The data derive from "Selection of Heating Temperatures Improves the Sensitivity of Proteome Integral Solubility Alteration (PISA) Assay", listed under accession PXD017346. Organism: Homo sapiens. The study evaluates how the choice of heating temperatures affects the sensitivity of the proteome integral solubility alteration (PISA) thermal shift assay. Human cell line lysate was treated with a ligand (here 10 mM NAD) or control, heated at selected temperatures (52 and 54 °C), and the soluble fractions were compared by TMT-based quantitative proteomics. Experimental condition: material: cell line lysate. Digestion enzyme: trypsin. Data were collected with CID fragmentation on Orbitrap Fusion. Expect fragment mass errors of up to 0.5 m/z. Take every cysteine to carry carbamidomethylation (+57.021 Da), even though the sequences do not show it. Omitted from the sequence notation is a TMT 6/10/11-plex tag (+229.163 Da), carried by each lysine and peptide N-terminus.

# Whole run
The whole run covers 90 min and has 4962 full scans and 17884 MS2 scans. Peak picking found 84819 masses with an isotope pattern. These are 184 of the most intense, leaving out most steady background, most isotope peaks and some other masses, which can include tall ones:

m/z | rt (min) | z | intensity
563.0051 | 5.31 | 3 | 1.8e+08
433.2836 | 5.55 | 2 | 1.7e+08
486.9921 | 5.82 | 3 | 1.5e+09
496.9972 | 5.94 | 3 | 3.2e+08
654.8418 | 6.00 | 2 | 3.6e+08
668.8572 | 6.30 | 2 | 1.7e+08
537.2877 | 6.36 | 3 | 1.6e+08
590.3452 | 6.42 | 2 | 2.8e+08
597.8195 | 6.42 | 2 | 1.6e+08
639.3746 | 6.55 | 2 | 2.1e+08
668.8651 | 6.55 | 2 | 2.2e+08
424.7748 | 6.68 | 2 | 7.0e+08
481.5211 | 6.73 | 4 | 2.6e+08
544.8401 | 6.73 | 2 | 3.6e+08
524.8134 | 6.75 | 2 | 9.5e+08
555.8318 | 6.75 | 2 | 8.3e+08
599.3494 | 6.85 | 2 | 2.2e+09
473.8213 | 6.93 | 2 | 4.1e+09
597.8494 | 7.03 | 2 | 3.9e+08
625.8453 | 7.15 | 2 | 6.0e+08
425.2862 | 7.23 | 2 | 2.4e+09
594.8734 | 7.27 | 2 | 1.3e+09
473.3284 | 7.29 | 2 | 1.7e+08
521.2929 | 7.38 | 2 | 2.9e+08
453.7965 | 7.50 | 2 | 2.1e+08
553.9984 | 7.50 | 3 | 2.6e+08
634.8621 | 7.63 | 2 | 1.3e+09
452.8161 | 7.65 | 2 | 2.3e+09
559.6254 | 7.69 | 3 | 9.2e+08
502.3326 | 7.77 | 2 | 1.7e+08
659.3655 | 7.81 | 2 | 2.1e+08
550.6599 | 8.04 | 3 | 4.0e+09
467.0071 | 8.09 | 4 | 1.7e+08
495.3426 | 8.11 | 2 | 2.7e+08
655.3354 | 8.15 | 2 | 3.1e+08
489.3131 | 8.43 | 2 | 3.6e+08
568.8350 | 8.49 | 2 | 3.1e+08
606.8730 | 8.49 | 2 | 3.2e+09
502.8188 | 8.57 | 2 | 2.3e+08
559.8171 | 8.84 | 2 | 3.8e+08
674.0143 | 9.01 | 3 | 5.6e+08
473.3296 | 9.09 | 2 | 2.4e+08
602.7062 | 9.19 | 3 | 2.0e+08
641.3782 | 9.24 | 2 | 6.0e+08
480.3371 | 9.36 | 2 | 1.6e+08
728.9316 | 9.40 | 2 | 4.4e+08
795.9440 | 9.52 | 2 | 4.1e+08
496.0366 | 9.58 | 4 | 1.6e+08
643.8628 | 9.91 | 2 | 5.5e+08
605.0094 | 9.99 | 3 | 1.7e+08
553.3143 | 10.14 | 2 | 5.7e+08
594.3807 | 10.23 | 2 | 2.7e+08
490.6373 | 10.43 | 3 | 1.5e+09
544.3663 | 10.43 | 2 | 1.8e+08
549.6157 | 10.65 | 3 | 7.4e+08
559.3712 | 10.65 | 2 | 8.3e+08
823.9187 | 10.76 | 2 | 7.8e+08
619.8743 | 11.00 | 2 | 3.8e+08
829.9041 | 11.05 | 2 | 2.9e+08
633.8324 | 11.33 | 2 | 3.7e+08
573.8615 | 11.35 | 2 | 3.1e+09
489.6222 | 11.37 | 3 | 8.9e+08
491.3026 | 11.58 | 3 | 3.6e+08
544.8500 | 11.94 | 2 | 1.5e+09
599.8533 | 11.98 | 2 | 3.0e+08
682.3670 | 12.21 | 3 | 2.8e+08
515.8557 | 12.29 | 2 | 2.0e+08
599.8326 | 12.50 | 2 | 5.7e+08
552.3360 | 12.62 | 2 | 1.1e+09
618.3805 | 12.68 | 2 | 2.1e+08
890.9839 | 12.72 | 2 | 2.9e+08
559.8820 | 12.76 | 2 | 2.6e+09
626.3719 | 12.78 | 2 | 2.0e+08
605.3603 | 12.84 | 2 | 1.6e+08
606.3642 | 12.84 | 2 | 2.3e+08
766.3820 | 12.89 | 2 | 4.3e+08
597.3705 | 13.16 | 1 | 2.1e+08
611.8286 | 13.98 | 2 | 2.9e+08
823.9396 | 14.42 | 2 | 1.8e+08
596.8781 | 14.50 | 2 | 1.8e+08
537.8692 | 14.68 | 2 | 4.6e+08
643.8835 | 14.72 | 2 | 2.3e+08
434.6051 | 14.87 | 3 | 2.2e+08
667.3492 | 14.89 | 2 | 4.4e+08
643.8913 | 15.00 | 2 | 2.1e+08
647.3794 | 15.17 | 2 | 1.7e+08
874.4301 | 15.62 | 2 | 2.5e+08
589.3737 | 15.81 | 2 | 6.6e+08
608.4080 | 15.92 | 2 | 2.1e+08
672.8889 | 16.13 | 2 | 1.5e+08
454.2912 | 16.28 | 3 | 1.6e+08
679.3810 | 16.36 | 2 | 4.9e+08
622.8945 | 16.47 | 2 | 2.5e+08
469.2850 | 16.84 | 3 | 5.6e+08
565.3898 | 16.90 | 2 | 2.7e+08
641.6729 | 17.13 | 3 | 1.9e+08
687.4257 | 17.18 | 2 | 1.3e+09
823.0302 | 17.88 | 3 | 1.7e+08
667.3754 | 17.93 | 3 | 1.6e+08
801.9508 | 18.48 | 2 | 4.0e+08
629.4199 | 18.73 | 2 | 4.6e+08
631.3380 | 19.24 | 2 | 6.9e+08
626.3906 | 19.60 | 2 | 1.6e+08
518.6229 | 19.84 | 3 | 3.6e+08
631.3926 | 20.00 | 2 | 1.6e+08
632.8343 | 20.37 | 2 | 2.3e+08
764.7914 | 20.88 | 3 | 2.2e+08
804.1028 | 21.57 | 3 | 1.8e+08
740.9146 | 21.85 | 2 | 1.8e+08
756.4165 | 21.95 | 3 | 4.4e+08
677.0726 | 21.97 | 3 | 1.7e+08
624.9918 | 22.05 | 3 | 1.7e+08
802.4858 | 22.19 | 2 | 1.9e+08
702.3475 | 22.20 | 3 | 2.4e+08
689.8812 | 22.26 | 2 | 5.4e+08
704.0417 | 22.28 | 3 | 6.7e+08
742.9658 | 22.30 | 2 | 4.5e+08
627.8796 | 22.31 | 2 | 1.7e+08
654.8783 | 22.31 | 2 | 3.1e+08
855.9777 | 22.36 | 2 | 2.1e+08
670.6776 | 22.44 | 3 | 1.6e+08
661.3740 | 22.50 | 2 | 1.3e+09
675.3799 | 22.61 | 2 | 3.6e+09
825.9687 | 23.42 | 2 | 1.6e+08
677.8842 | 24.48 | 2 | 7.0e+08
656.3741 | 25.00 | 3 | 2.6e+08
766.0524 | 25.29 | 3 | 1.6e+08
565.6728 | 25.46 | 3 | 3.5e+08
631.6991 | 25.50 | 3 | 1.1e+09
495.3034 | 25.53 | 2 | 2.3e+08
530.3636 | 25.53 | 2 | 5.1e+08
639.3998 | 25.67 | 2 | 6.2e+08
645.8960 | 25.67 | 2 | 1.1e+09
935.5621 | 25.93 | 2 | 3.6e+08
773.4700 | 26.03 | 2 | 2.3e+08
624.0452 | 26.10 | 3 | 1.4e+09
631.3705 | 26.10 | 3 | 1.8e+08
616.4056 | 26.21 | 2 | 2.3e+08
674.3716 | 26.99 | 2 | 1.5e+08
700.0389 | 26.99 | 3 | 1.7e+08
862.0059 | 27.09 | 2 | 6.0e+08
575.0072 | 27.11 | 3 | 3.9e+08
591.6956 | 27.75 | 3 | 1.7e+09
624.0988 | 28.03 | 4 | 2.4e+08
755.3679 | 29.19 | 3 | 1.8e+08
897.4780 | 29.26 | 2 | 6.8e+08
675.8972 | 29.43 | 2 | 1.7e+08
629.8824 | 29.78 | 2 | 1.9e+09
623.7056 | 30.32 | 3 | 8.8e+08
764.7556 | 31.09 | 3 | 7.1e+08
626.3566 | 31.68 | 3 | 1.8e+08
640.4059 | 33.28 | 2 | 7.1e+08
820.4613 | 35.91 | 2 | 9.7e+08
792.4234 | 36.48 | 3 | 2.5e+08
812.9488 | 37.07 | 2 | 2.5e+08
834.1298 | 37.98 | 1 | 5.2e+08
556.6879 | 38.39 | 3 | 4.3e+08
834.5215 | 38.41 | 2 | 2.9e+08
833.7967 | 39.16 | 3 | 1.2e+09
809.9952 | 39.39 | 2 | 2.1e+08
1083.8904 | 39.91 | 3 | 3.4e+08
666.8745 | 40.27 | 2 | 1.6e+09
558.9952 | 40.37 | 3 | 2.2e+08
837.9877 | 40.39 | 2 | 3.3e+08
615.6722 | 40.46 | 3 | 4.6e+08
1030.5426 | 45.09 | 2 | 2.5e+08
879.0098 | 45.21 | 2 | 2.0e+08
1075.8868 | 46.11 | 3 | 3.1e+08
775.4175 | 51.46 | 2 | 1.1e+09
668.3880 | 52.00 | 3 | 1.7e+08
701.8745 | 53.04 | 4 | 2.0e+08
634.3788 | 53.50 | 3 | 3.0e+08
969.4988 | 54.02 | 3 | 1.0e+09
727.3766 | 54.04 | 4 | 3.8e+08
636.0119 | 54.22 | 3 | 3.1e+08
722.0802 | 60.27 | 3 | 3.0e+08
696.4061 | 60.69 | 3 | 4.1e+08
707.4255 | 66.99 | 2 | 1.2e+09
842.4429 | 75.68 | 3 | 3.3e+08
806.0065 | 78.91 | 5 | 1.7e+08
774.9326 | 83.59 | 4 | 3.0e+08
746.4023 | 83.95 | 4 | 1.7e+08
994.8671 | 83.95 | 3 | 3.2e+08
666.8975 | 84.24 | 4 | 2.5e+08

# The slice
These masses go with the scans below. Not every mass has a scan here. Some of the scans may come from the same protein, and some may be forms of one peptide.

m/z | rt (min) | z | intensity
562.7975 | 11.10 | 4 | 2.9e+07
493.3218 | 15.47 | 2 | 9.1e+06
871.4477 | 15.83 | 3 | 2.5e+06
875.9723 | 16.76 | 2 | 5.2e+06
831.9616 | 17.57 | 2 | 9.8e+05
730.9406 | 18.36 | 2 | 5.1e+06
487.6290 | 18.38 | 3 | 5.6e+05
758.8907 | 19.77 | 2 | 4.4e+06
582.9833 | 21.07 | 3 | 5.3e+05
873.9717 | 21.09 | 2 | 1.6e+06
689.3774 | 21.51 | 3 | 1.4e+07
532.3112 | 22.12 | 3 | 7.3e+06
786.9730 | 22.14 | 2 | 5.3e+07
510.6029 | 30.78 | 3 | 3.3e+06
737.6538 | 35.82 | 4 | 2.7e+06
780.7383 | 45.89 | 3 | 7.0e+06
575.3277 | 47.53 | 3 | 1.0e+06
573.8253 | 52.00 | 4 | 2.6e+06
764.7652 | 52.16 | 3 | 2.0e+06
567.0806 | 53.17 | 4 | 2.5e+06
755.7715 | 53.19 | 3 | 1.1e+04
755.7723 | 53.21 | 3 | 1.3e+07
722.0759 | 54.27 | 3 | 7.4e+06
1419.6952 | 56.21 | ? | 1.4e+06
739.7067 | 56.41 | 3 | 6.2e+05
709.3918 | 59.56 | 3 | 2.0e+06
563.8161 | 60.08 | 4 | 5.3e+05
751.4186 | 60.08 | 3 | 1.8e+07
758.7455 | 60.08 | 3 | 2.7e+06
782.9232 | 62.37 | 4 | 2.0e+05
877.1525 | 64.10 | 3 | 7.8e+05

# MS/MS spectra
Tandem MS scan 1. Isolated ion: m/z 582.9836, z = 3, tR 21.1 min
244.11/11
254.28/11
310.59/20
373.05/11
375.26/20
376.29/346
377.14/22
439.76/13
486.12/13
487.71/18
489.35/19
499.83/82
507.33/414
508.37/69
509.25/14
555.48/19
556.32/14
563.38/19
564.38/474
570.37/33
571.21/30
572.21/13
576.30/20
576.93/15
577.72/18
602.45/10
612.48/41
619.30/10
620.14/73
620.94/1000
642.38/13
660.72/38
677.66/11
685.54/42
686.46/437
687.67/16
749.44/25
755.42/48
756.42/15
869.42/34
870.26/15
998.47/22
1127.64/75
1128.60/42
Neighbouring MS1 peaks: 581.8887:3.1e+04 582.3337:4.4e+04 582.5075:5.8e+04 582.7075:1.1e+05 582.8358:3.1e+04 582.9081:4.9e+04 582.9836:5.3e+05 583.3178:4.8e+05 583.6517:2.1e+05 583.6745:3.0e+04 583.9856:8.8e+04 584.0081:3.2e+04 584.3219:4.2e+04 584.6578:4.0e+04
Candidates, best first:
#1 GPEEINEELMK: near certain
Peak annotations: {"375.26": "y4²⁺", "376.29": "y1", "377.14": "y1 M+1", "499.83": "b7²⁺", "507.33": "y2", "508.37": "y2 M+1", "564.38": "b8²⁺", "620.94": "b9²⁺", "686.46": "b10²⁺", "749.44": "y4", "755.42": "b5", "756.42": "b5 M+1", "869.42": "b6", "870.26": "b6 M+1", "998.47": "b7", "1127.64": "b8", "1128.60": "b8 M+1"}

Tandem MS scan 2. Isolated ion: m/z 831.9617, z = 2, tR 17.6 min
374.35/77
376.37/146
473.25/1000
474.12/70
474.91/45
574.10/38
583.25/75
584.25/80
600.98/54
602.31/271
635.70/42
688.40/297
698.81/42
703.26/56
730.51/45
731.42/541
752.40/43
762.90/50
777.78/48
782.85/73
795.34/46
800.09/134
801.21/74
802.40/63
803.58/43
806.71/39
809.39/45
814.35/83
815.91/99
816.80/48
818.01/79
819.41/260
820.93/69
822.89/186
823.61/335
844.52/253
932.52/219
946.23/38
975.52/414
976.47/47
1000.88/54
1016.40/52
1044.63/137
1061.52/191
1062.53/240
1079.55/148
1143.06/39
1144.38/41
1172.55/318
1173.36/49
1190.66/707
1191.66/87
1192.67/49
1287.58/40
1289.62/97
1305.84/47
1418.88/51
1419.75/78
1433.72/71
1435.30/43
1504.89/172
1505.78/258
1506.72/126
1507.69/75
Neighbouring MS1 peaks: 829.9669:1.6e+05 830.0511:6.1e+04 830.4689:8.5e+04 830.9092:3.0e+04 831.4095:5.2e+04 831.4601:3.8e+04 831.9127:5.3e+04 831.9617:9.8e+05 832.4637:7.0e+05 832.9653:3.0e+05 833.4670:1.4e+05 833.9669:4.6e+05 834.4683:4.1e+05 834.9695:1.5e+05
Candidates, best first:
#1 GSVEEIMSQPK: near certain
Peak annotations: {"374.35": "b2", "376.37": "y1", "473.25": "b3 or y2", "584.25": "b4-H2O or y3-NH3", "602.31": "b4", "688.40": "y4", "731.42": "b5", "819.41": "y5", "822.89": "prec-H2O²⁺", "844.52": "b6", "932.52": "y6", "975.52": "b7", "976.47": "b7 M+1", "1044.63": "y7-NH3 or b8-H2O", "1061.52": "y7", "1062.53": "b8", "1172.55": "b9-H2O", "1173.36": "b9-H2O M+1", "1190.66": "y8", "1191.66": "y8 M+1", "1287.58": "b10", "1289.62": "y9"}

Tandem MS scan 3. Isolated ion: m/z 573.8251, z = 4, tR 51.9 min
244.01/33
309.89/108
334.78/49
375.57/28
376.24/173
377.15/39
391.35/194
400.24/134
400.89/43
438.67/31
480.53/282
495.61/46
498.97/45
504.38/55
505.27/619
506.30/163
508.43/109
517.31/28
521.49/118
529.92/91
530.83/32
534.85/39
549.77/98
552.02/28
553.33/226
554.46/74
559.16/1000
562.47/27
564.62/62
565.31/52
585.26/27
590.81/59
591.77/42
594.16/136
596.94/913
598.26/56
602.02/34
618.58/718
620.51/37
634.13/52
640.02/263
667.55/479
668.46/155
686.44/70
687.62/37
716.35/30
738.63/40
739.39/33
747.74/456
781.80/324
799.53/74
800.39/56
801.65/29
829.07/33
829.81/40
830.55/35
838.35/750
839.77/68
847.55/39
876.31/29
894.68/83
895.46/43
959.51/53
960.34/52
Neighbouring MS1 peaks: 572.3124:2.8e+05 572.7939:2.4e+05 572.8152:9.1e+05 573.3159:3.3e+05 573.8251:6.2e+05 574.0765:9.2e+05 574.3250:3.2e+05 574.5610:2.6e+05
Candidates, best first:
#1 QIQSLCFQVNNLLEK: near certain
Peak annotations: {"309.89": "y3²⁺", "376.24": "y1", "377.15": "y1 M+1", "400.24": "b5²⁺", "480.53": "y6²⁺ or b6²⁺", "505.27": "y2", "506.30": "y2 M+1", "529.92": "y7²⁺", "594.16": "y8²⁺", "618.58": "y3", "667.55": "y9²⁺ or b9²⁺", "686.44": "b4", "687.62": "b4 M+1", "747.74": "y10²⁺", "781.80": "b11²⁺", "799.53": "b5", "838.35": "b12²⁺", "847.55": "y12²⁺", "894.68": "b13²⁺"}

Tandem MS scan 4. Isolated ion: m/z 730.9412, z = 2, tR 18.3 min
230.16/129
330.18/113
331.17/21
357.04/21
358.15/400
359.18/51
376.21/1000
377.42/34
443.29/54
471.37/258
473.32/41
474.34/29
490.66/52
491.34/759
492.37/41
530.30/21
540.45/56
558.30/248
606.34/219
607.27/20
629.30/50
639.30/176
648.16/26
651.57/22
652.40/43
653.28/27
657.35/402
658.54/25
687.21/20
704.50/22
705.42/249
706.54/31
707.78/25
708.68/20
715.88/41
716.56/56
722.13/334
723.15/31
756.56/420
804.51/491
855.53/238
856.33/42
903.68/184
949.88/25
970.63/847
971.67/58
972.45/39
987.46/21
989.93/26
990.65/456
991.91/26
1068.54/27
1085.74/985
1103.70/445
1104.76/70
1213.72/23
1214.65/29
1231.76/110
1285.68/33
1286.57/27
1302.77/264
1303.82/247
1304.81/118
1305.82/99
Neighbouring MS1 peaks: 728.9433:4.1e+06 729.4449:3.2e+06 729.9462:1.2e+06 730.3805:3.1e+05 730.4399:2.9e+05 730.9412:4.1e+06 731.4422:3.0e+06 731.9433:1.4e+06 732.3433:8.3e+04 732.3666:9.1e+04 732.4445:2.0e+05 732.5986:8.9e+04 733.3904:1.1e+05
Candidates, best first:
#1 QLSVVVDDK: near certain
Peak annotations: {"330.18": "a1", "358.15": "b1", "359.18": "b1 M+1", "376.21": "y1", "471.37": "b2", "473.32": "y2-H2O", "491.34": "y2", "492.37": "y2 M+1", "530.30": "a3", "540.45": "b3-H2O", "558.30": "b3", "606.34": "y3", "607.27": "y3 M+1", "639.30": "b4-H2O", "657.35": "b4", "658.54": "b4 M+1", "705.42": "y4", "706.54": "y4 M+1", "722.13": "prec-H2O²⁺", "756.56": "b5", "804.51": "y5", "855.53": "b6", "903.68": "y6", "970.63": "b7", "971.67": "b7 M+1", "990.65": "y7", "1068.54": "b8-NH3", "1085.74": "b8", "1103.70": "y8", "1104.76": "y8 M+1"}

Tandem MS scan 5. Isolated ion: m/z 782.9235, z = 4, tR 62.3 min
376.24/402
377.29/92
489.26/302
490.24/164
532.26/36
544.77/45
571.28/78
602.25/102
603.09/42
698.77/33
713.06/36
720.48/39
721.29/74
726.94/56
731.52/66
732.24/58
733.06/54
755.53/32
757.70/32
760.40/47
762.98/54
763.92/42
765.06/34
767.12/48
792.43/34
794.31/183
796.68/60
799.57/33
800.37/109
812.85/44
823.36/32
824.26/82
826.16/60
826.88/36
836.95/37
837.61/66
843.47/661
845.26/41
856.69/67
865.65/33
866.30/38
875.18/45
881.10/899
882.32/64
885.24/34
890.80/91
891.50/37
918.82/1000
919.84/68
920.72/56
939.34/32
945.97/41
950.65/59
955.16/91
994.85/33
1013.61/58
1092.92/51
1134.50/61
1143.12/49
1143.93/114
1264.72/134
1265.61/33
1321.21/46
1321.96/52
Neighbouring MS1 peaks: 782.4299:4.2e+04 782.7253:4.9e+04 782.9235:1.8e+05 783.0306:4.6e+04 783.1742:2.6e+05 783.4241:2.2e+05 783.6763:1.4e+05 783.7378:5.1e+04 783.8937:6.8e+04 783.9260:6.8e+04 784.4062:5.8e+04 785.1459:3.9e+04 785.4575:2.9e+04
Candidates, best first:
#1 VNNVVWDLDRPLEEDCTLELLK: near certain
Peak annotations: {"376.24": "y1", "377.29": "y1 M+1", "489.26": "y2", "602.25": "y3", "603.09": "y3 M+1", "731.52": "y4", "755.53": "b5", "890.80": "b13²⁺", "955.16": "b14²⁺", "1143.12": "b17²⁺"}

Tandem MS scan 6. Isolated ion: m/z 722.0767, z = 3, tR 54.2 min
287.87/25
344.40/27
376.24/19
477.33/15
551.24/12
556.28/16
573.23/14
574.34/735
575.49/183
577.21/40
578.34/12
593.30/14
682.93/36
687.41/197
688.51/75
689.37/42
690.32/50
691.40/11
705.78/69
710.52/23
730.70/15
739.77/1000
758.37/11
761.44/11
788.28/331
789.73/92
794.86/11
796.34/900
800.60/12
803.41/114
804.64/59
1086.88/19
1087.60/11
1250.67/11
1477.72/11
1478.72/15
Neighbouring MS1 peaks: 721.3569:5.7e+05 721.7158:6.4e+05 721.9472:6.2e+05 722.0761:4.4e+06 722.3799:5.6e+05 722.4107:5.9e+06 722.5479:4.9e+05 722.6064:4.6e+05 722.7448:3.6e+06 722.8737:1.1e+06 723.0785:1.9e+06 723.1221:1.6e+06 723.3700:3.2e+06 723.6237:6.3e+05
Candidates, best first:
#1 ESGATIPSFMNIIPTK: near certain
Peak annotations: {"344.40": "y4²⁺", "376.24": "y1", "477.33": "y2", "574.34": "y3", "575.49": "y3 M+1", "682.93": "b11²⁺", "687.41": "y4", "688.51": "y4 M+1", "739.77": "b12²⁺", "788.28": "b6", "796.34": "y12²⁺ or b13²⁺", "1250.67": "b10", "1477.72": "b12"}

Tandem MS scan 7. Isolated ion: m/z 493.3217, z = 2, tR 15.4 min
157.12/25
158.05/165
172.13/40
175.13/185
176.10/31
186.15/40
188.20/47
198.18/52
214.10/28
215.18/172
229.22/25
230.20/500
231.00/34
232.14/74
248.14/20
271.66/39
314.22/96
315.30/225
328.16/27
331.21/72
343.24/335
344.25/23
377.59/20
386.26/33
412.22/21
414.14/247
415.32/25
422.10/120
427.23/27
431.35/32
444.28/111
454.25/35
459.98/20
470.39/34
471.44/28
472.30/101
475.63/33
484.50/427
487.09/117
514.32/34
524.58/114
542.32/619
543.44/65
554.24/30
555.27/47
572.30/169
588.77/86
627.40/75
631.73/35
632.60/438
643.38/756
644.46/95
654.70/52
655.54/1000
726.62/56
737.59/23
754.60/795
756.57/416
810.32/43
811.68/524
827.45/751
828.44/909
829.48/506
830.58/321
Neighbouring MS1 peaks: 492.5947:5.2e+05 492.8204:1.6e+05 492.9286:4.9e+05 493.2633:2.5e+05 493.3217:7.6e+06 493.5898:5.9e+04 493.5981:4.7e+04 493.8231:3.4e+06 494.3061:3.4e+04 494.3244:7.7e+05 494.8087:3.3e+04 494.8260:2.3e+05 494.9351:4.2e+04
Candidates, best first:
#1 LAQLVGR: near certain
Peak annotations: {"157.12": "y1-H2O", "158.05": "y1-NH3", "175.13": "y1", "214.10": "y2-H2O", "215.18": "y2-NH3", "232.14": "y2", "314.22": "y3-NH3", "315.30": "a1", "331.21": "y3", "343.24": "b1", "386.26": "a2", "414.14": "b2", "415.32": "b2 M+1", "427.23": "y4-NH3", "444.28": "y4", "484.50": "prec-H2O²⁺", "514.32": "a3", "542.32": "b3", "543.44": "b3 M+1", "555.27": "y5-NH3", "572.30": "y5", "627.40": "a4", "643.38": "y6", "644.46": "y6 M+1", "655.54": "b4", "754.60": "b5"}

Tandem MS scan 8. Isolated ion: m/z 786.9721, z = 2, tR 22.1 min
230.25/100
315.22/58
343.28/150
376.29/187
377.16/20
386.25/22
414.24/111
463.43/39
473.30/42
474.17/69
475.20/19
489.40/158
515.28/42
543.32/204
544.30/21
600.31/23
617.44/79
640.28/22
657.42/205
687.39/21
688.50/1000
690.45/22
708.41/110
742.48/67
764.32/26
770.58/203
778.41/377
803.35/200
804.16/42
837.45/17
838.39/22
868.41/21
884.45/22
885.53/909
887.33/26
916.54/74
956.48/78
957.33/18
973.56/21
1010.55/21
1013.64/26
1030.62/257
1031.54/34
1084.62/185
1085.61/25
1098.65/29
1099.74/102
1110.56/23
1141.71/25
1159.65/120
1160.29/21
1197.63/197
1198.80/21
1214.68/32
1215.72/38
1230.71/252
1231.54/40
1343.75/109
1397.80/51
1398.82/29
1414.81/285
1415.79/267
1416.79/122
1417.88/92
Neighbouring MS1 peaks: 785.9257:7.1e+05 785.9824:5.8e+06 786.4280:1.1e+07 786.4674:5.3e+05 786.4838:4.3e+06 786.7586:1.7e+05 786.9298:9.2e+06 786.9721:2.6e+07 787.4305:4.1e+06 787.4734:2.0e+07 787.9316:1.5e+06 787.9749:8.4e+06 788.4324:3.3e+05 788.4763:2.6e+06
Candidates, best first:
#1 LAENIDAQLK: near certain
Peak annotations: {"315.22": "a1", "343.28": "b1", "376.29": "y1", "377.16": "y1 M+1", "386.25": "a2", "414.24": "b2", "489.40": "y2", "515.28": "a3", "543.32": "b3", "544.30": "b3 M+1", "600.31": "y3-NH3", "617.44": "y3", "640.28": "b4-NH3", "657.42": "b4", "688.50": "y4", "742.48": "a5", "770.58": "b5", "778.41": "prec-H2O²⁺", "803.35": "y5", "804.16": "y5 M+1", "868.41": "b6-NH3", "885.53": "b6", "916.54": "y6", "956.48": "b7", "957.33": "b7 M+1", "1013.64": "y7-NH3", "1030.62": "y7", "1031.54": "y7 M+1", "1084.62": "b8", "1085.61": "b8 M+1", "1141.71": "y8-H2O", "1159.65": "y8", "1197.63": "b9", "1198.80": "b9 M+1", "1230.71": "y9", "1231.54": "y9 M+1"}

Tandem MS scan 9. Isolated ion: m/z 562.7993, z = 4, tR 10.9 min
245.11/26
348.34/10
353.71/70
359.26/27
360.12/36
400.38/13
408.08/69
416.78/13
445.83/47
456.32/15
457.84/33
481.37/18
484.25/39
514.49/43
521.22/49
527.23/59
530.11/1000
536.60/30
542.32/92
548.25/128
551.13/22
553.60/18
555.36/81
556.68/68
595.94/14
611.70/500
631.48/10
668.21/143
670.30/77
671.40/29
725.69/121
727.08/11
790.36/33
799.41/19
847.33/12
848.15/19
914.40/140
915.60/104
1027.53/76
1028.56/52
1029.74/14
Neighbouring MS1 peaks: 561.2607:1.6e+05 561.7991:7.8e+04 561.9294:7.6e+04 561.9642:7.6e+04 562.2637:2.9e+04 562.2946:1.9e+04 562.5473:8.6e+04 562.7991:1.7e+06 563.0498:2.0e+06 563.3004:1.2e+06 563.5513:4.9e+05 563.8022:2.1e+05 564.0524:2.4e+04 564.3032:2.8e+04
Candidates, best first:
#1 EPVDEDLYPEHYRK: near certain
Peak annotations: {"445.83": "y8³⁺", "484.25": "y9³⁺", "530.11": "y6²⁺", "555.36": "b3", "611.70": "y7²⁺", "668.21": "y8²⁺", "670.30": "b4", "671.40": "b4 M+1", "725.69": "y9²⁺", "914.40": "b6", "1027.53": "b7", "1028.56": "b7 M+1"}

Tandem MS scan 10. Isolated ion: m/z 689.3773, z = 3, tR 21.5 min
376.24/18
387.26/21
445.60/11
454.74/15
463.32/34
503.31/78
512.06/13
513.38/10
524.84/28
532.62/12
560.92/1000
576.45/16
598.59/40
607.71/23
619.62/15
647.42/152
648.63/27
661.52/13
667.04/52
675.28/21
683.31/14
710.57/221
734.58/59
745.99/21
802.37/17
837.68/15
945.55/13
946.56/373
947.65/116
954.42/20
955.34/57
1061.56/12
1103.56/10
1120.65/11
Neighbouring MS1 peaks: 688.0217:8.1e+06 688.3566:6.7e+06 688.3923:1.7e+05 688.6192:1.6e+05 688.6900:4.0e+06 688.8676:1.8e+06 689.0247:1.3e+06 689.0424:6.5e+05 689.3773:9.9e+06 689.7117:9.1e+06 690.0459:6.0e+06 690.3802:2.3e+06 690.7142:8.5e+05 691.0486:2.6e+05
Candidates, best first:
#1 YLLDRDDPSDALSK: near certain
Peak annotations: {"463.32": "y2", "503.31": "b6²⁺", "560.92": "b7²⁺", "647.42": "y4", "667.04": "y10²⁺", "710.57": "b10²⁺", "734.58": "b4", "745.99": "b11²⁺", "946.56": "y7", "947.65": "y7 M+1", "1061.56": "y8", "1120.65": "b7"}

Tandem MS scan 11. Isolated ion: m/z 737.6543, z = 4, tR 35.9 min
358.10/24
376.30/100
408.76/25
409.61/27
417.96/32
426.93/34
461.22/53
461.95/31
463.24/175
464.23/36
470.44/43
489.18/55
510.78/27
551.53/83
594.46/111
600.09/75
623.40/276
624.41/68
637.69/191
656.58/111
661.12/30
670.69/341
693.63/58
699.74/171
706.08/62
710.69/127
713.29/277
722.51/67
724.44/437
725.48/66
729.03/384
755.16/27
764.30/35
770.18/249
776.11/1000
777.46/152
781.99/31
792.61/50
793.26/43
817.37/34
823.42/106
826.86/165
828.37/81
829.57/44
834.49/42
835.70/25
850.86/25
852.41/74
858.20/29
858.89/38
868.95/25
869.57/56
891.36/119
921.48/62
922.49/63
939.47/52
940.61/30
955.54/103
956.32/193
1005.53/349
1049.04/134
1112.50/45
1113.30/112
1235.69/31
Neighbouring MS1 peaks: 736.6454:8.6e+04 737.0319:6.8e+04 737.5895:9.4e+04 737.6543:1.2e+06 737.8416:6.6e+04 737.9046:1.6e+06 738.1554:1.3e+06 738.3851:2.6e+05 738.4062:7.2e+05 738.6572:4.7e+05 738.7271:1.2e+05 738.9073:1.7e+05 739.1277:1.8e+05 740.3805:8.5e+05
Candidates, best first:
#1 TRLENQNLLIQVEEVSQTCSK: near certain
Peak annotations: {"376.30": "y1", "463.24": "y2", "464.23": "y2 M+1", "623.40": "y3", "624.41": "y3 M+1", "656.58": "b9²⁺", "713.29": "b10²⁺", "724.44": "y4", "725.48": "y4 M+1", "826.86": "b12²⁺", "834.49": "y5-H2O", "852.41": "y5", "891.36": "b13²⁺", "921.48": "y6-H2O", "922.49": "y6-NH3", "939.47": "y6", "940.61": "y6 M+1", "955.54": "b14²⁺", "1005.53": "b15²⁺", "1049.04": "b16²⁺"}

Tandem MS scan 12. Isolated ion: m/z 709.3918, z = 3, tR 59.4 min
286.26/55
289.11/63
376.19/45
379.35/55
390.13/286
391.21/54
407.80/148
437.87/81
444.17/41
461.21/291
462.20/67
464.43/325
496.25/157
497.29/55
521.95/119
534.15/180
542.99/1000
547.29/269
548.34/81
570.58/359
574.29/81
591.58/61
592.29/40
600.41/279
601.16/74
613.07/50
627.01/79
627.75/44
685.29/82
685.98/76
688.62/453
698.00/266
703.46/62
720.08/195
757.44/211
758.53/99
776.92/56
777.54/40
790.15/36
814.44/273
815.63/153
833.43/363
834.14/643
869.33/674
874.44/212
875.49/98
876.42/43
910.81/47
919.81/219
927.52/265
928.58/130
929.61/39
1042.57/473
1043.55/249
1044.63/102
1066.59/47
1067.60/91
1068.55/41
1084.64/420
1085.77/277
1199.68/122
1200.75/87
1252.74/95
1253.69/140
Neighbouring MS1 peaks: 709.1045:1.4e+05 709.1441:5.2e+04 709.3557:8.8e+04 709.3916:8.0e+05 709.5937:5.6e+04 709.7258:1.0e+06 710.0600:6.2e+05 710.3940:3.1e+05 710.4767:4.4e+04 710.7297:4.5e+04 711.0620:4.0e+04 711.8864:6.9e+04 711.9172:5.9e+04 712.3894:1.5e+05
Candidates, best first:
#1 GPYPLGIDPIWNLATNR: near certain
Peak annotations: {"289.11": "y2", "390.13": "y3", "391.21": "y3 M+1", "407.80": "b6²⁺", "437.87": "y7²⁺", "444.17": "y4-NH3", "461.21": "y4", "462.20": "y4 M+1", "464.43": "b7²⁺", "521.95": "b8²⁺", "542.99": "y9²⁺", "547.29": "b3", "548.34": "b3 M+1", "570.58": "b9²⁺", "574.29": "y5", "600.41": "y10²⁺", "627.01": "b10²⁺", "685.29": "y12²⁺", "703.46": "prec-H2O³⁺", "720.08": "b11²⁺", "757.44": "b5", "758.53": "b5 M+1", "776.92": "b12²⁺", "814.44": "b6", "815.63": "b6 M+1", "833.43": "b13²⁺", "869.33": "b14²⁺", "874.44": "y7", "875.49": "y7 M+1", "919.81": "b15²⁺", "927.52": "b7", "928.58": "b7 M+1", "1042.57": "b8", "1043.55": "b8 M+1", "1066.59": "y9-H2O", "1067.60": "y9-NH3", "1068.55": "y9-NH3 M+1", "1084.64": "y9", "1085.77": "y9 M+1", "1199.68": "y10", "1200.75": "y10 M+1", "1252.74": "b10"}

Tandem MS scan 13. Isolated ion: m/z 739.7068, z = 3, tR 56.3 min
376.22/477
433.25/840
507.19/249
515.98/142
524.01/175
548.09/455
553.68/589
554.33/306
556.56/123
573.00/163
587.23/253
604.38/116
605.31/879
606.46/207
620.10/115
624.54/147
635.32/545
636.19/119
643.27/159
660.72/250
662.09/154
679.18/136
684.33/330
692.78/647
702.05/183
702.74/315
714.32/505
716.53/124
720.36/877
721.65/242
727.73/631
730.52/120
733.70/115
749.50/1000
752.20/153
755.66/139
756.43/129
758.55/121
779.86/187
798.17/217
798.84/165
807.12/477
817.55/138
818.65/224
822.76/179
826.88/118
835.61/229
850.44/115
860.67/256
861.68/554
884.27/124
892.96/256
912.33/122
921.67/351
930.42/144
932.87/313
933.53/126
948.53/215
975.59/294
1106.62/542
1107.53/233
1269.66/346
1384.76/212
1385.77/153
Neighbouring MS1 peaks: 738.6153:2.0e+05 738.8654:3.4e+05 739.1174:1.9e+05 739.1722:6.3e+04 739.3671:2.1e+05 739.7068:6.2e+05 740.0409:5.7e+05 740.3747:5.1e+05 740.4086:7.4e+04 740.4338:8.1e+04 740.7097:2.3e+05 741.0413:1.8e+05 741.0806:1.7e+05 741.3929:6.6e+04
Candidates, best first:
#1 LNWAFNMYDLDGDGK: near certain
Peak annotations: {"376.22": "y1", "433.25": "y2", "548.09": "y3", "553.68": "b7²⁺", "556.56": "y8²⁺", "587.23": "y4-H2O", "605.31": "y4", "606.46": "y4 M+1", "635.32": "b8²⁺", "643.27": "b3", "679.18": "y10²⁺", "692.78": "b9²⁺", "714.32": "b4", "720.36": "y5", "733.70": "prec-H2O³⁺", "749.50": "b10²⁺", "752.20": "y11²⁺", "807.12": "b11²⁺", "835.61": "b12²⁺", "861.68": "b5", "892.96": "b13²⁺", "921.67": "b14²⁺", "948.53": "y7", "975.59": "b6", "1106.62": "b7", "1107.53": "b7 M+1", "1269.66": "b8", "1384.76": "b9", "1385.77": "b9 M+1"}

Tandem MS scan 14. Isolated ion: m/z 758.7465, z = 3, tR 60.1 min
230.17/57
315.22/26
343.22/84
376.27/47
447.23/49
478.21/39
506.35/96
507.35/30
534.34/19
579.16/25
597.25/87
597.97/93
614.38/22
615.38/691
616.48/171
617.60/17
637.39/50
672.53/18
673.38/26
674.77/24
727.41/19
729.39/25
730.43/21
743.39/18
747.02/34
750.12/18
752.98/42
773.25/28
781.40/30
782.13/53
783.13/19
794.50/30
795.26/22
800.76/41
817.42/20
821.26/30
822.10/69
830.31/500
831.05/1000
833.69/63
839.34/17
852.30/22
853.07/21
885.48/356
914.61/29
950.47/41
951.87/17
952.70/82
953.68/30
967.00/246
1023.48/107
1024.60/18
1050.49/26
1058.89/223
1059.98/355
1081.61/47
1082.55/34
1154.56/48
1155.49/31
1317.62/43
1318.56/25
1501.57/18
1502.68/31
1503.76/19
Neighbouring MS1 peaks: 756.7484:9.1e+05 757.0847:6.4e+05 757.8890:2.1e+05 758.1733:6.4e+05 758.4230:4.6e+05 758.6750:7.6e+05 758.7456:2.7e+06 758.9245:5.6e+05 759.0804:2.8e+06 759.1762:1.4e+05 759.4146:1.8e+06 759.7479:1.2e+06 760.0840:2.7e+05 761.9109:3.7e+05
Candidates, best first:
#1 LYPAFMEGIALSDPAAK + a sodium ion in place of a proton (+21.982 Da) (site open): very likely
Peak annotations: {"315.22": "a1", "343.22": "b1", "376.27": "y1", "447.23": "y2", "478.21": "a2", "506.35": "b2", "507.35": "b2 M+1", "597.25": "y10²⁺ or y4-H2O", "615.38": "y4", "616.48": "y4 M+1", "800.76": "y13²⁺", "830.31": "b13²⁺", "914.61": "b15²⁺", "952.70": "y7 or b6", "1023.48": "y8", "1024.60": "y8 M+1", "1081.61": "b7", "1082.55": "b7 M+1"}

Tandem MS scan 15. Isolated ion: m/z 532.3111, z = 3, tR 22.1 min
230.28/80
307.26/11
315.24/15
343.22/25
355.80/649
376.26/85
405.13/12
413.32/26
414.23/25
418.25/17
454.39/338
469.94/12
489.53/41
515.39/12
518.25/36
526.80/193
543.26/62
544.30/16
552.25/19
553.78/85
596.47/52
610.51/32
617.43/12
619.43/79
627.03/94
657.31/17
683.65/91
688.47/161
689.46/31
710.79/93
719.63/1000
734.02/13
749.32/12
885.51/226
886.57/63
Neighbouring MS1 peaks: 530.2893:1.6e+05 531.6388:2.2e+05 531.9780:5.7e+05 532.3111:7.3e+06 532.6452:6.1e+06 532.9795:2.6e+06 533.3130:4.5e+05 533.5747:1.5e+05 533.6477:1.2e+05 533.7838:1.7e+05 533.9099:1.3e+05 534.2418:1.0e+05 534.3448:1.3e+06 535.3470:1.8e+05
Candidates, best first: unidentified

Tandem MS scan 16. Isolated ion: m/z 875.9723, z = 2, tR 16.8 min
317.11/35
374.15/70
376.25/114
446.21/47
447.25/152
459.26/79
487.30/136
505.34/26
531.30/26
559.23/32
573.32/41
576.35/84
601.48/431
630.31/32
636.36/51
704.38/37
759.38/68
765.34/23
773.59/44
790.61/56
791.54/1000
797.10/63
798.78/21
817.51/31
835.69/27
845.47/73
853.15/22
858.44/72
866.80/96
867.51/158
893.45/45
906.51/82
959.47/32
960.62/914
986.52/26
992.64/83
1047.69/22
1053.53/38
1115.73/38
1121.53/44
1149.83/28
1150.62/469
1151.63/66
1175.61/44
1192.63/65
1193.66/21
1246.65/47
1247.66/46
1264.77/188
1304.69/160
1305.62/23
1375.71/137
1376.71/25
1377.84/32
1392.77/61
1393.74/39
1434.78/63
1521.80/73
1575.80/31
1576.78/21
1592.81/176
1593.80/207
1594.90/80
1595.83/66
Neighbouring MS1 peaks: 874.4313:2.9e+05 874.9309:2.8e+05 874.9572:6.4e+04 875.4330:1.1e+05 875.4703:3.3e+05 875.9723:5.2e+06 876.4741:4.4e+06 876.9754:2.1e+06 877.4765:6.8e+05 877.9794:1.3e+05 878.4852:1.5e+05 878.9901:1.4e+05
Candidates, best first:
#1 ESIAEVQEMEK: near certain
Peak annotations: {"376.25": "y1", "446.21": "b2", "447.25": "y5²⁺", "487.30": "y2-H2O", "505.34": "y2", "531.30": "a3", "559.23": "b3", "630.31": "b4", "636.36": "y3", "759.38": "b5", "765.34": "y4", "858.44": "b6", "866.80": "prec-H2O²⁺", "893.45": "y5", "986.52": "b7", "992.64": "y6", "1121.53": "y7", "1175.61": "y8-NH3", "1192.63": "y8", "1193.66": "y8 M+1", "1246.65": "b9", "1247.66": "b9 M+1", "1375.71": "b10 or y10-NH3", "1392.77": "y10", "1393.74": "y10 M+1"}

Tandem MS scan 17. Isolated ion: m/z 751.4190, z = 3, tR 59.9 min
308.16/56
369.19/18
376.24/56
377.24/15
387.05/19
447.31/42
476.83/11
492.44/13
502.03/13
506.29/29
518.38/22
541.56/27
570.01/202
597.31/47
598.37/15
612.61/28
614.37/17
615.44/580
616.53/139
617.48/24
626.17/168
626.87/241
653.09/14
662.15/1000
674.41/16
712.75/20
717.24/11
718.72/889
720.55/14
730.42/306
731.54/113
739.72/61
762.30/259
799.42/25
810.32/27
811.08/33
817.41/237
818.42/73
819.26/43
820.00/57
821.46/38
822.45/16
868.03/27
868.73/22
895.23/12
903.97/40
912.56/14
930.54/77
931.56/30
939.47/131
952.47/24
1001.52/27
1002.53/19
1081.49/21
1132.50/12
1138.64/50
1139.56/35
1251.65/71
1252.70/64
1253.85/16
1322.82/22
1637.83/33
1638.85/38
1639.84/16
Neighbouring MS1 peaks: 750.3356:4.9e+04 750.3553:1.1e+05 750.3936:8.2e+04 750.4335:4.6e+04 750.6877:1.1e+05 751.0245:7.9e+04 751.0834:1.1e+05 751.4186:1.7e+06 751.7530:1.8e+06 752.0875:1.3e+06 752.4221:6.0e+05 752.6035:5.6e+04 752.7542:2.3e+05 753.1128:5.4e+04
Against scan 14, this peptide measures about 21.98 Da lighter. Shared peaks include that scan's b2, b7, y1, y2 and y4. Moved by the same mass: that scan's y8 to 1001.52.
Candidates, best first:
#1 LYPAFMEGIALSDPAAK: near certain
Peak annotations: {"308.16": "y4²⁺", "376.24": "y1", "377.24": "y1 M+1", "447.31": "y2", "506.29": "b2", "518.38": "y3", "570.01": "b8²⁺", "597.31": "y4-H2O", "598.37": "y4-H2O M+1", "615.44": "y4", "616.53": "y4 M+1", "626.17": "b9²⁺", "662.15": "b10²⁺", "674.41": "b4", "718.72": "b11²⁺", "730.42": "y5", "731.54": "y5 M+1", "762.30": "b12²⁺", "799.42": "y6-H2O", "810.32": "b13-H2O²⁺", "817.41": "y6", "818.42": "y6 M+1", "821.46": "b5", "822.45": "b5 M+1", "868.03": "b14²⁺", "930.54": "y7", "931.56": "y7 M+1", "939.47": "b16²⁺", "952.47": "b6", "1001.52": "y8", "1002.53": "y8 M+1", "1081.49": "b7", "1138.64": "b8", "1139.56": "b8 M+1", "1251.65": "b9", "1252.70": "b9 M+1", "1322.82": "b10", "1637.83": "b13", "1638.85": "b13 M+1"}

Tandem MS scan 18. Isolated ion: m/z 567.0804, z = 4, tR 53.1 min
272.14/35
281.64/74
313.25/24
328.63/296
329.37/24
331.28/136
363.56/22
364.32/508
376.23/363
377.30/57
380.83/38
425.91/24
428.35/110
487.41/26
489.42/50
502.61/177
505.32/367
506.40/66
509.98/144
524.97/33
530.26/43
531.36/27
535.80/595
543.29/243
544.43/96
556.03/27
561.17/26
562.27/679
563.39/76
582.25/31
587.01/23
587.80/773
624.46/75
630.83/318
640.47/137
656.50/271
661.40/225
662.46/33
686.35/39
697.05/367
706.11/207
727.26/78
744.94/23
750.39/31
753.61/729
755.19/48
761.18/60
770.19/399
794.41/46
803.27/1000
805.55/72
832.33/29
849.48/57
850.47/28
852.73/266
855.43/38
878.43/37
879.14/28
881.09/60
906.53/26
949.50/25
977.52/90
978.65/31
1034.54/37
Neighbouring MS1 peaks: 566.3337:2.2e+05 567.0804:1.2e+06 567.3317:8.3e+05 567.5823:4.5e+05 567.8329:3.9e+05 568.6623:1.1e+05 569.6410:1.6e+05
Candidates, best first:
#1 NAQLAQYNFILVVGEK: near certain
Peak annotations: {"281.64": "y3²⁺", "328.63": "b4²⁺", "331.28": "y4²⁺", "364.32": "b5²⁺", "376.23": "y1", "377.30": "y1 M+1", "428.35": "b6²⁺ or y6-H2O²⁺", "505.32": "y2", "506.40": "y2 M+1", "509.98": "b7²⁺", "543.29": "b3", "544.43": "b3 M+1", "562.27": "y3", "563.39": "y3 M+1", "624.46": "y9²⁺", "640.47": "b9²⁺", "656.50": "b4", "661.40": "y4", "662.46": "y4 M+1", "697.05": "b10²⁺", "706.11": "y10²⁺", "753.61": "b11²⁺", "770.19": "y11²⁺", "803.27": "b12²⁺", "805.55": "y12²⁺", "852.73": "b13²⁺", "855.43": "b6", "881.09": "b14²⁺"}

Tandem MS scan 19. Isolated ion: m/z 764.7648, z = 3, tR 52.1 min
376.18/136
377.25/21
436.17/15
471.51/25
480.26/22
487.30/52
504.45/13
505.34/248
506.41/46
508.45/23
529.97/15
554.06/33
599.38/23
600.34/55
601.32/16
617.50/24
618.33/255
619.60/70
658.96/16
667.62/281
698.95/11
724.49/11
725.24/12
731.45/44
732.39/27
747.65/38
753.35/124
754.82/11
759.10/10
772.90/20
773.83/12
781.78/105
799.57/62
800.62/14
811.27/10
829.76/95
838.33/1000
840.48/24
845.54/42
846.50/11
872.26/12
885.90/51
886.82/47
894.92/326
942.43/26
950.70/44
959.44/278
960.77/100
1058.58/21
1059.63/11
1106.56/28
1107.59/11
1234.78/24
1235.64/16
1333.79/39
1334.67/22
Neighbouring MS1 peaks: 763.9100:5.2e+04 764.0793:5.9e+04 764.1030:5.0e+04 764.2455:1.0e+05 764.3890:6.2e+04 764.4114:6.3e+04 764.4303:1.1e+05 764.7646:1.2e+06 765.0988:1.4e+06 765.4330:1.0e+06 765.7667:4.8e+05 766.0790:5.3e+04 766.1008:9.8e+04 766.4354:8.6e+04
Same neutral mass as scan 3, at another charge and at about the same time. Recurring here: scan 3's b5, b11²⁺, b12²⁺, b13²⁺, y1, y2, y3 and y10²⁺.
Candidates, best first:
#1 QIQSLCFQVNNLLEK: near certain
Peak annotations: {"376.18": "y1", "377.25": "y1 M+1", "487.30": "y2-H2O", "505.34": "y2", "506.41": "y2 M+1", "599.38": "b3", "600.34": "y3-H2O", "601.32": "y3-H2O M+1", "618.33": "y3", "667.62": "y9²⁺ or b9²⁺", "731.45": "y4", "732.39": "y4 M+1", "747.65": "y10²⁺", "781.78": "b11²⁺", "799.57": "b5", "800.62": "b5 M+1", "838.33": "b12²⁺", "845.54": "y5", "846.50": "y5 M+1", "894.92": "b13²⁺", "1058.58": "y7", "1059.63": "y7 M+1", "1106.56": "b7", "1107.59": "b7 M+1"}

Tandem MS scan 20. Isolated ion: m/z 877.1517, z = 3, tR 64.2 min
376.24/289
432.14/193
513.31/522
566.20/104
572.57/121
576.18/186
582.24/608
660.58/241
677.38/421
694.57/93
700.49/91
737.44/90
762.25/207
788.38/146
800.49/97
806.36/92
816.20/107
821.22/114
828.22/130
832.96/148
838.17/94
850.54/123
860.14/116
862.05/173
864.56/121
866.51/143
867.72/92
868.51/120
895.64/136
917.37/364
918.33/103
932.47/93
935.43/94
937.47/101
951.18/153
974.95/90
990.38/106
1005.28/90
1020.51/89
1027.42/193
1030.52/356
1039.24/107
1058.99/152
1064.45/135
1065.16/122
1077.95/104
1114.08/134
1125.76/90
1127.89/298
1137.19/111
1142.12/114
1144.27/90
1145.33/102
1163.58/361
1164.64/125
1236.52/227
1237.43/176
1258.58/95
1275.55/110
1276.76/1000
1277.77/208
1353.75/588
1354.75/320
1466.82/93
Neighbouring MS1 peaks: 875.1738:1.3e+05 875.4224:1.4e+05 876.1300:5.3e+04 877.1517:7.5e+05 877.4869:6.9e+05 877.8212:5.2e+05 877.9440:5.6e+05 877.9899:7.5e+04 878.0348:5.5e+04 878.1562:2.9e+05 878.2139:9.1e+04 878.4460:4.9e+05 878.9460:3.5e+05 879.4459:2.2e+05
Candidates, best first:
#1 ACDSVTSNVLPLLLEQFHK: near certain
Peak annotations: {"376.24": "y1", "513.31": "y2", "576.18": "b3", "582.24": "b9²⁺", "677.38": "y9²⁺", "762.25": "b5", "788.38": "y4", "800.49": "b13²⁺", "917.37": "y5", "918.33": "y5 M+1", "932.47": "b7-H2O", "1027.42": "y16²⁺", "1030.52": "y6", "1058.99": "b17²⁺", "1064.45": "b8", "1163.58": "b9", "1164.64": "b9 M+1", "1258.58": "b10-H2O", "1276.76": "b10", "1277.77": "b10 M+1", "1353.75": "y9", "1354.75": "y9 M+1", "1466.82": "y10"}

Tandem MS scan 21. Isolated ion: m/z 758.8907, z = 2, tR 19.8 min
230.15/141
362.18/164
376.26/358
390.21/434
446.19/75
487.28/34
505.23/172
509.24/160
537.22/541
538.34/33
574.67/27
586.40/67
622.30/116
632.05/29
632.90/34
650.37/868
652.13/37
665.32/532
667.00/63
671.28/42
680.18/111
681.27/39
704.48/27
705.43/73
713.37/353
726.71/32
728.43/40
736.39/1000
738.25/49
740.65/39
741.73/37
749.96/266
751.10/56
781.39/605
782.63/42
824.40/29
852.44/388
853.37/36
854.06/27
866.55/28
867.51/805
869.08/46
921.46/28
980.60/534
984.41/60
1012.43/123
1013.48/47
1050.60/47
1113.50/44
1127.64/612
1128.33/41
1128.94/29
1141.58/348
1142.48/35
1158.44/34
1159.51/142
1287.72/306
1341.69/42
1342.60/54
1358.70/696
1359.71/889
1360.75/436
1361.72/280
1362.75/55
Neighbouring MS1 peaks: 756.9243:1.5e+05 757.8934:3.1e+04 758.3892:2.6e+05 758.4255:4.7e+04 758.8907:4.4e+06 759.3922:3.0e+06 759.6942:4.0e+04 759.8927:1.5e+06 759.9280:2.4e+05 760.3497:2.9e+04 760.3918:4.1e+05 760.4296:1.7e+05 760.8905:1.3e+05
Candidates, best first:
#1 CFLMACEK: near certain
Peak annotations: {"362.18": "a1", "376.26": "y1", "390.21": "b1", "487.28": "y2-H2O", "505.23": "y2", "509.24": "a2", "537.22": "b2", "538.34": "b2 M+1", "622.30": "a3", "650.37": "b3", "665.32": "y3", "736.39": "y4", "749.96": "prec-H2O²⁺", "781.39": "b4", "824.40": "a5", "852.44": "b5", "853.37": "b5 M+1", "867.51": "y5", "980.60": "y6", "1012.43": "b6", "1013.48": "b6 M+1", "1113.50": "a7", "1127.64": "y7", "1141.58": "b7", "1142.48": "b7 M+1"}

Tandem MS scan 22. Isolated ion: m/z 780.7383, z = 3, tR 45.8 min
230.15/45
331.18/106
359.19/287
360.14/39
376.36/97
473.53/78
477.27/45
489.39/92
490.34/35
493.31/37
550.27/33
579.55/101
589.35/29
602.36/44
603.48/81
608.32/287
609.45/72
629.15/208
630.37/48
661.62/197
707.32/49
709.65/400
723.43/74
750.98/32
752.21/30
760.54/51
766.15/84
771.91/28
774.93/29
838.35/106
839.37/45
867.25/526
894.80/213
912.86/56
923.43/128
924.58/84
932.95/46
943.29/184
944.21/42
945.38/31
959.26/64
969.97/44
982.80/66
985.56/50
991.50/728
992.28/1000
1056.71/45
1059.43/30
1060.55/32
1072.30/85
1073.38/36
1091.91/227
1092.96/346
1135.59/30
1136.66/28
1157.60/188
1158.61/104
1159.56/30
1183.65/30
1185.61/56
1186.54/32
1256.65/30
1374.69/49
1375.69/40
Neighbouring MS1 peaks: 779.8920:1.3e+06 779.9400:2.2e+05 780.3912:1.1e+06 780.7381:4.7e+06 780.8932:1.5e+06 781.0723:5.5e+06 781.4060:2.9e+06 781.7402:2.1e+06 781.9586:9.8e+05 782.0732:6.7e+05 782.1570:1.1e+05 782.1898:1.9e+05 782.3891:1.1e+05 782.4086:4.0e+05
Candidates, best first:
#1 EPPPGMFVVPDTVDMTK and a sodium ion in place of a proton (+21.982 Da), position not fixed by the fragments: very likely
Peak annotations: {"331.18": "a1", "359.19": "b1", "360.14": "b1 M+1", "376.36": "y1", "477.27": "y2", "579.55": "y8²⁺", "608.32": "y3", "609.45": "y3 M+1", "629.15": "y9²⁺", "707.32": "b5", "709.65": "b11²⁺", "723.43": "y4", "750.98": "b12-H2O²⁺", "774.93": "prec-H2O³⁺", "838.35": "b6", "839.37": "b6 M+1", "867.25": "b14²⁺", "894.80": "y14²⁺", "923.43": "y6", "924.58": "y6 M+1", "943.29": "y15²⁺", "985.56": "b7", "991.50": "y16²⁺", "1060.55": "y7", "1157.60": "y8", "1158.61": "y8 M+1", "1183.65": "b9", "1256.65": "y9"}

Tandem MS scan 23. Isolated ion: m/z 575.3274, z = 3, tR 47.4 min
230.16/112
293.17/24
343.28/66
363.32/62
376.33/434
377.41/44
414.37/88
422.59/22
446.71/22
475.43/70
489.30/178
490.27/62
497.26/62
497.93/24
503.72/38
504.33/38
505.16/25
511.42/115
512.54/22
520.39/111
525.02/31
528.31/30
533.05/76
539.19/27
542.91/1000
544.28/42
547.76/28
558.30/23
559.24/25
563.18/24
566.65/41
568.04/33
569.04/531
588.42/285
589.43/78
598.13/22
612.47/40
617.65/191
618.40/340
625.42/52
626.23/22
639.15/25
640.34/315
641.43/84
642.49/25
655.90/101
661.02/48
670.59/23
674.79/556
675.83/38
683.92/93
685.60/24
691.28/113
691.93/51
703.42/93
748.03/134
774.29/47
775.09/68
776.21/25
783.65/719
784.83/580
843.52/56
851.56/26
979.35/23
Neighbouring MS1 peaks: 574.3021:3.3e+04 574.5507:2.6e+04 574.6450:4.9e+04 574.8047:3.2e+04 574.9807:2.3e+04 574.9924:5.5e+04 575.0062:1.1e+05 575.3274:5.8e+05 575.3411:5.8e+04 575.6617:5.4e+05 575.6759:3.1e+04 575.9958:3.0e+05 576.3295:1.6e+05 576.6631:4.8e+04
Candidates, best first:
#1 LAPEVMEDLVK with a sodium ion in place of a proton (+21.982 Da) (unlocalised): very likely
Peak annotations: {"343.28": "b1", "376.33": "y1", "377.41": "y1 M+1", "414.37": "b2", "475.43": "y2", "511.42": "b3", "512.54": "b3 M+1", "542.91": "y7²⁺", "569.04": "b8²⁺", "588.42": "y3", "589.43": "y3 M+1", "625.42": "b9²⁺", "640.34": "b4", "641.43": "b4 M+1", "655.90": "y9²⁺", "674.79": "b10²⁺", "691.28": "y10²⁺", "703.42": "y4"}

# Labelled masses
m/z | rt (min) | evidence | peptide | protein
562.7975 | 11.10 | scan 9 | EPVDEDLYPEHYRK | DNMT1
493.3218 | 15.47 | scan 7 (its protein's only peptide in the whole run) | LAQLVGR | FZD5 (or a close relative) (rests on one peptide)
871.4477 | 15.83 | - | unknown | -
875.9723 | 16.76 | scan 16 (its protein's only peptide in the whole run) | ESIAEVQEMEK | IQSEC1 (or a close relative) (rests on one peptide)
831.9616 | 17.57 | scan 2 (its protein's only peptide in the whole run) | GSVEEIMSQPK | TEX2 (rests on one peptide)
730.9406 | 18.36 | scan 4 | QLSVVVDDK | DNMT1
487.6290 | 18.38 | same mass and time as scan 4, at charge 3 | QLSVVVDDK | DNMT1
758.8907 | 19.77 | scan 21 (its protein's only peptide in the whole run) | CFLMACEK | COA7 (rests on one peptide)
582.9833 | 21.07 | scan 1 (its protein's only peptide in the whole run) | GPEEINEELMK | PLA2G4A (rests on one peptide)
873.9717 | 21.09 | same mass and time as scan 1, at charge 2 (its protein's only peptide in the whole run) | GPEEINEELMK | PLA2G4A (rests on one peptide)
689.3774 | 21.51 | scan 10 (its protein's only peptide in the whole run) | YLLDRDDPSDALSK | NCOA3 (rests on one peptide)
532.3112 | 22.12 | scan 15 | unknown | -
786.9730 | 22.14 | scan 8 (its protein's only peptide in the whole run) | LAENIDAQLK | NUP62 (rests on one peptide)
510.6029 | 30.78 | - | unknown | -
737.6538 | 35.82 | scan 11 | TRLENQNLLIQVEEVSQTCSK | GCC2
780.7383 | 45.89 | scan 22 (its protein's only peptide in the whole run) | EPPPGMFVVPDTVDMTK and a sodium ion in place of a proton (+21.982 Da), position not fixed by the fragments | UBE2Z (rests on one peptide)
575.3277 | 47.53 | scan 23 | LAPEVMEDLVK, carrying a sodium ion in place of a proton (+21.982 Da) at an undetermined site | VSNL1
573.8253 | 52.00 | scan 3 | QIQSLCFQVNNLLEK | COPS4
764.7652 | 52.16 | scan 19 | QIQSLCFQVNNLLEK | COPS4
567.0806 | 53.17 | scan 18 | NAQLAQYNFILVVGEK | TARS1 (or a close relative)
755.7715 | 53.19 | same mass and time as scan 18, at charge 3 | NAQLAQYNFILVVGEK | TARS1 (or a close relative)
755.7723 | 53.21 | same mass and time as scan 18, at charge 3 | NAQLAQYNFILVVGEK | TARS1 (or a close relative)
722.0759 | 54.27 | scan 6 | ESGATIPSFMNIIPTK | ATP6V0A2
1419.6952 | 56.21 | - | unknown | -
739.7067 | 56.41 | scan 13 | LNWAFNMYDLDGDGK | VSNL1
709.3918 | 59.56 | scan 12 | GPYPLGIDPIWNLATNR | ATP6V0A2
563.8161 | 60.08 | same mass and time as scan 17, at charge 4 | LYPAFMEGIALSDPAAK | ABR
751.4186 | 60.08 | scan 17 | LYPAFMEGIALSDPAAK | ABR
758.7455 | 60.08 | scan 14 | LYPAFMEGIALSDPAAK with a sodium ion in place of a proton (+21.982 Da) (unlocalised) | ABR
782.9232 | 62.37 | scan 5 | VNNVVWDLDRPLEEDCTLELLK | TARS1
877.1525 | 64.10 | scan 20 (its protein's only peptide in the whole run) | ACDSVTSNVLPLLLEQFHK | MMS19 (rests on one peptide)

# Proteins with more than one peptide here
- Scans 4 and 9: 2 peptides of DNA (cytosine-5)-methyltransferase 1 (DNMT1, P26358). These scans cover residues 962-975 and 1340-1348 of its 1616 residues.
- Scans 5 and 18: 2 peptides of Threonine--tRNA ligase 1, cytoplasmic (TARS1, P26639). These scans cover residues 122-143 and 664-679 of its 723 residues. 1 of the peptides could also come from a close relative.
- Scans 6 and 12: 2 peptides of V-type proton ATPase 116 kDa subunit a 2 (ATP6V0A2, Q9Y487). These scans cover residues 348-363 and 527-543 of its 856 residues.
- Scans 13 and 23: 2 peptides of Visinin-like protein 1 (VSNL1, P62760). These scans cover residues 8-18 and 101-115 of its 191 residues.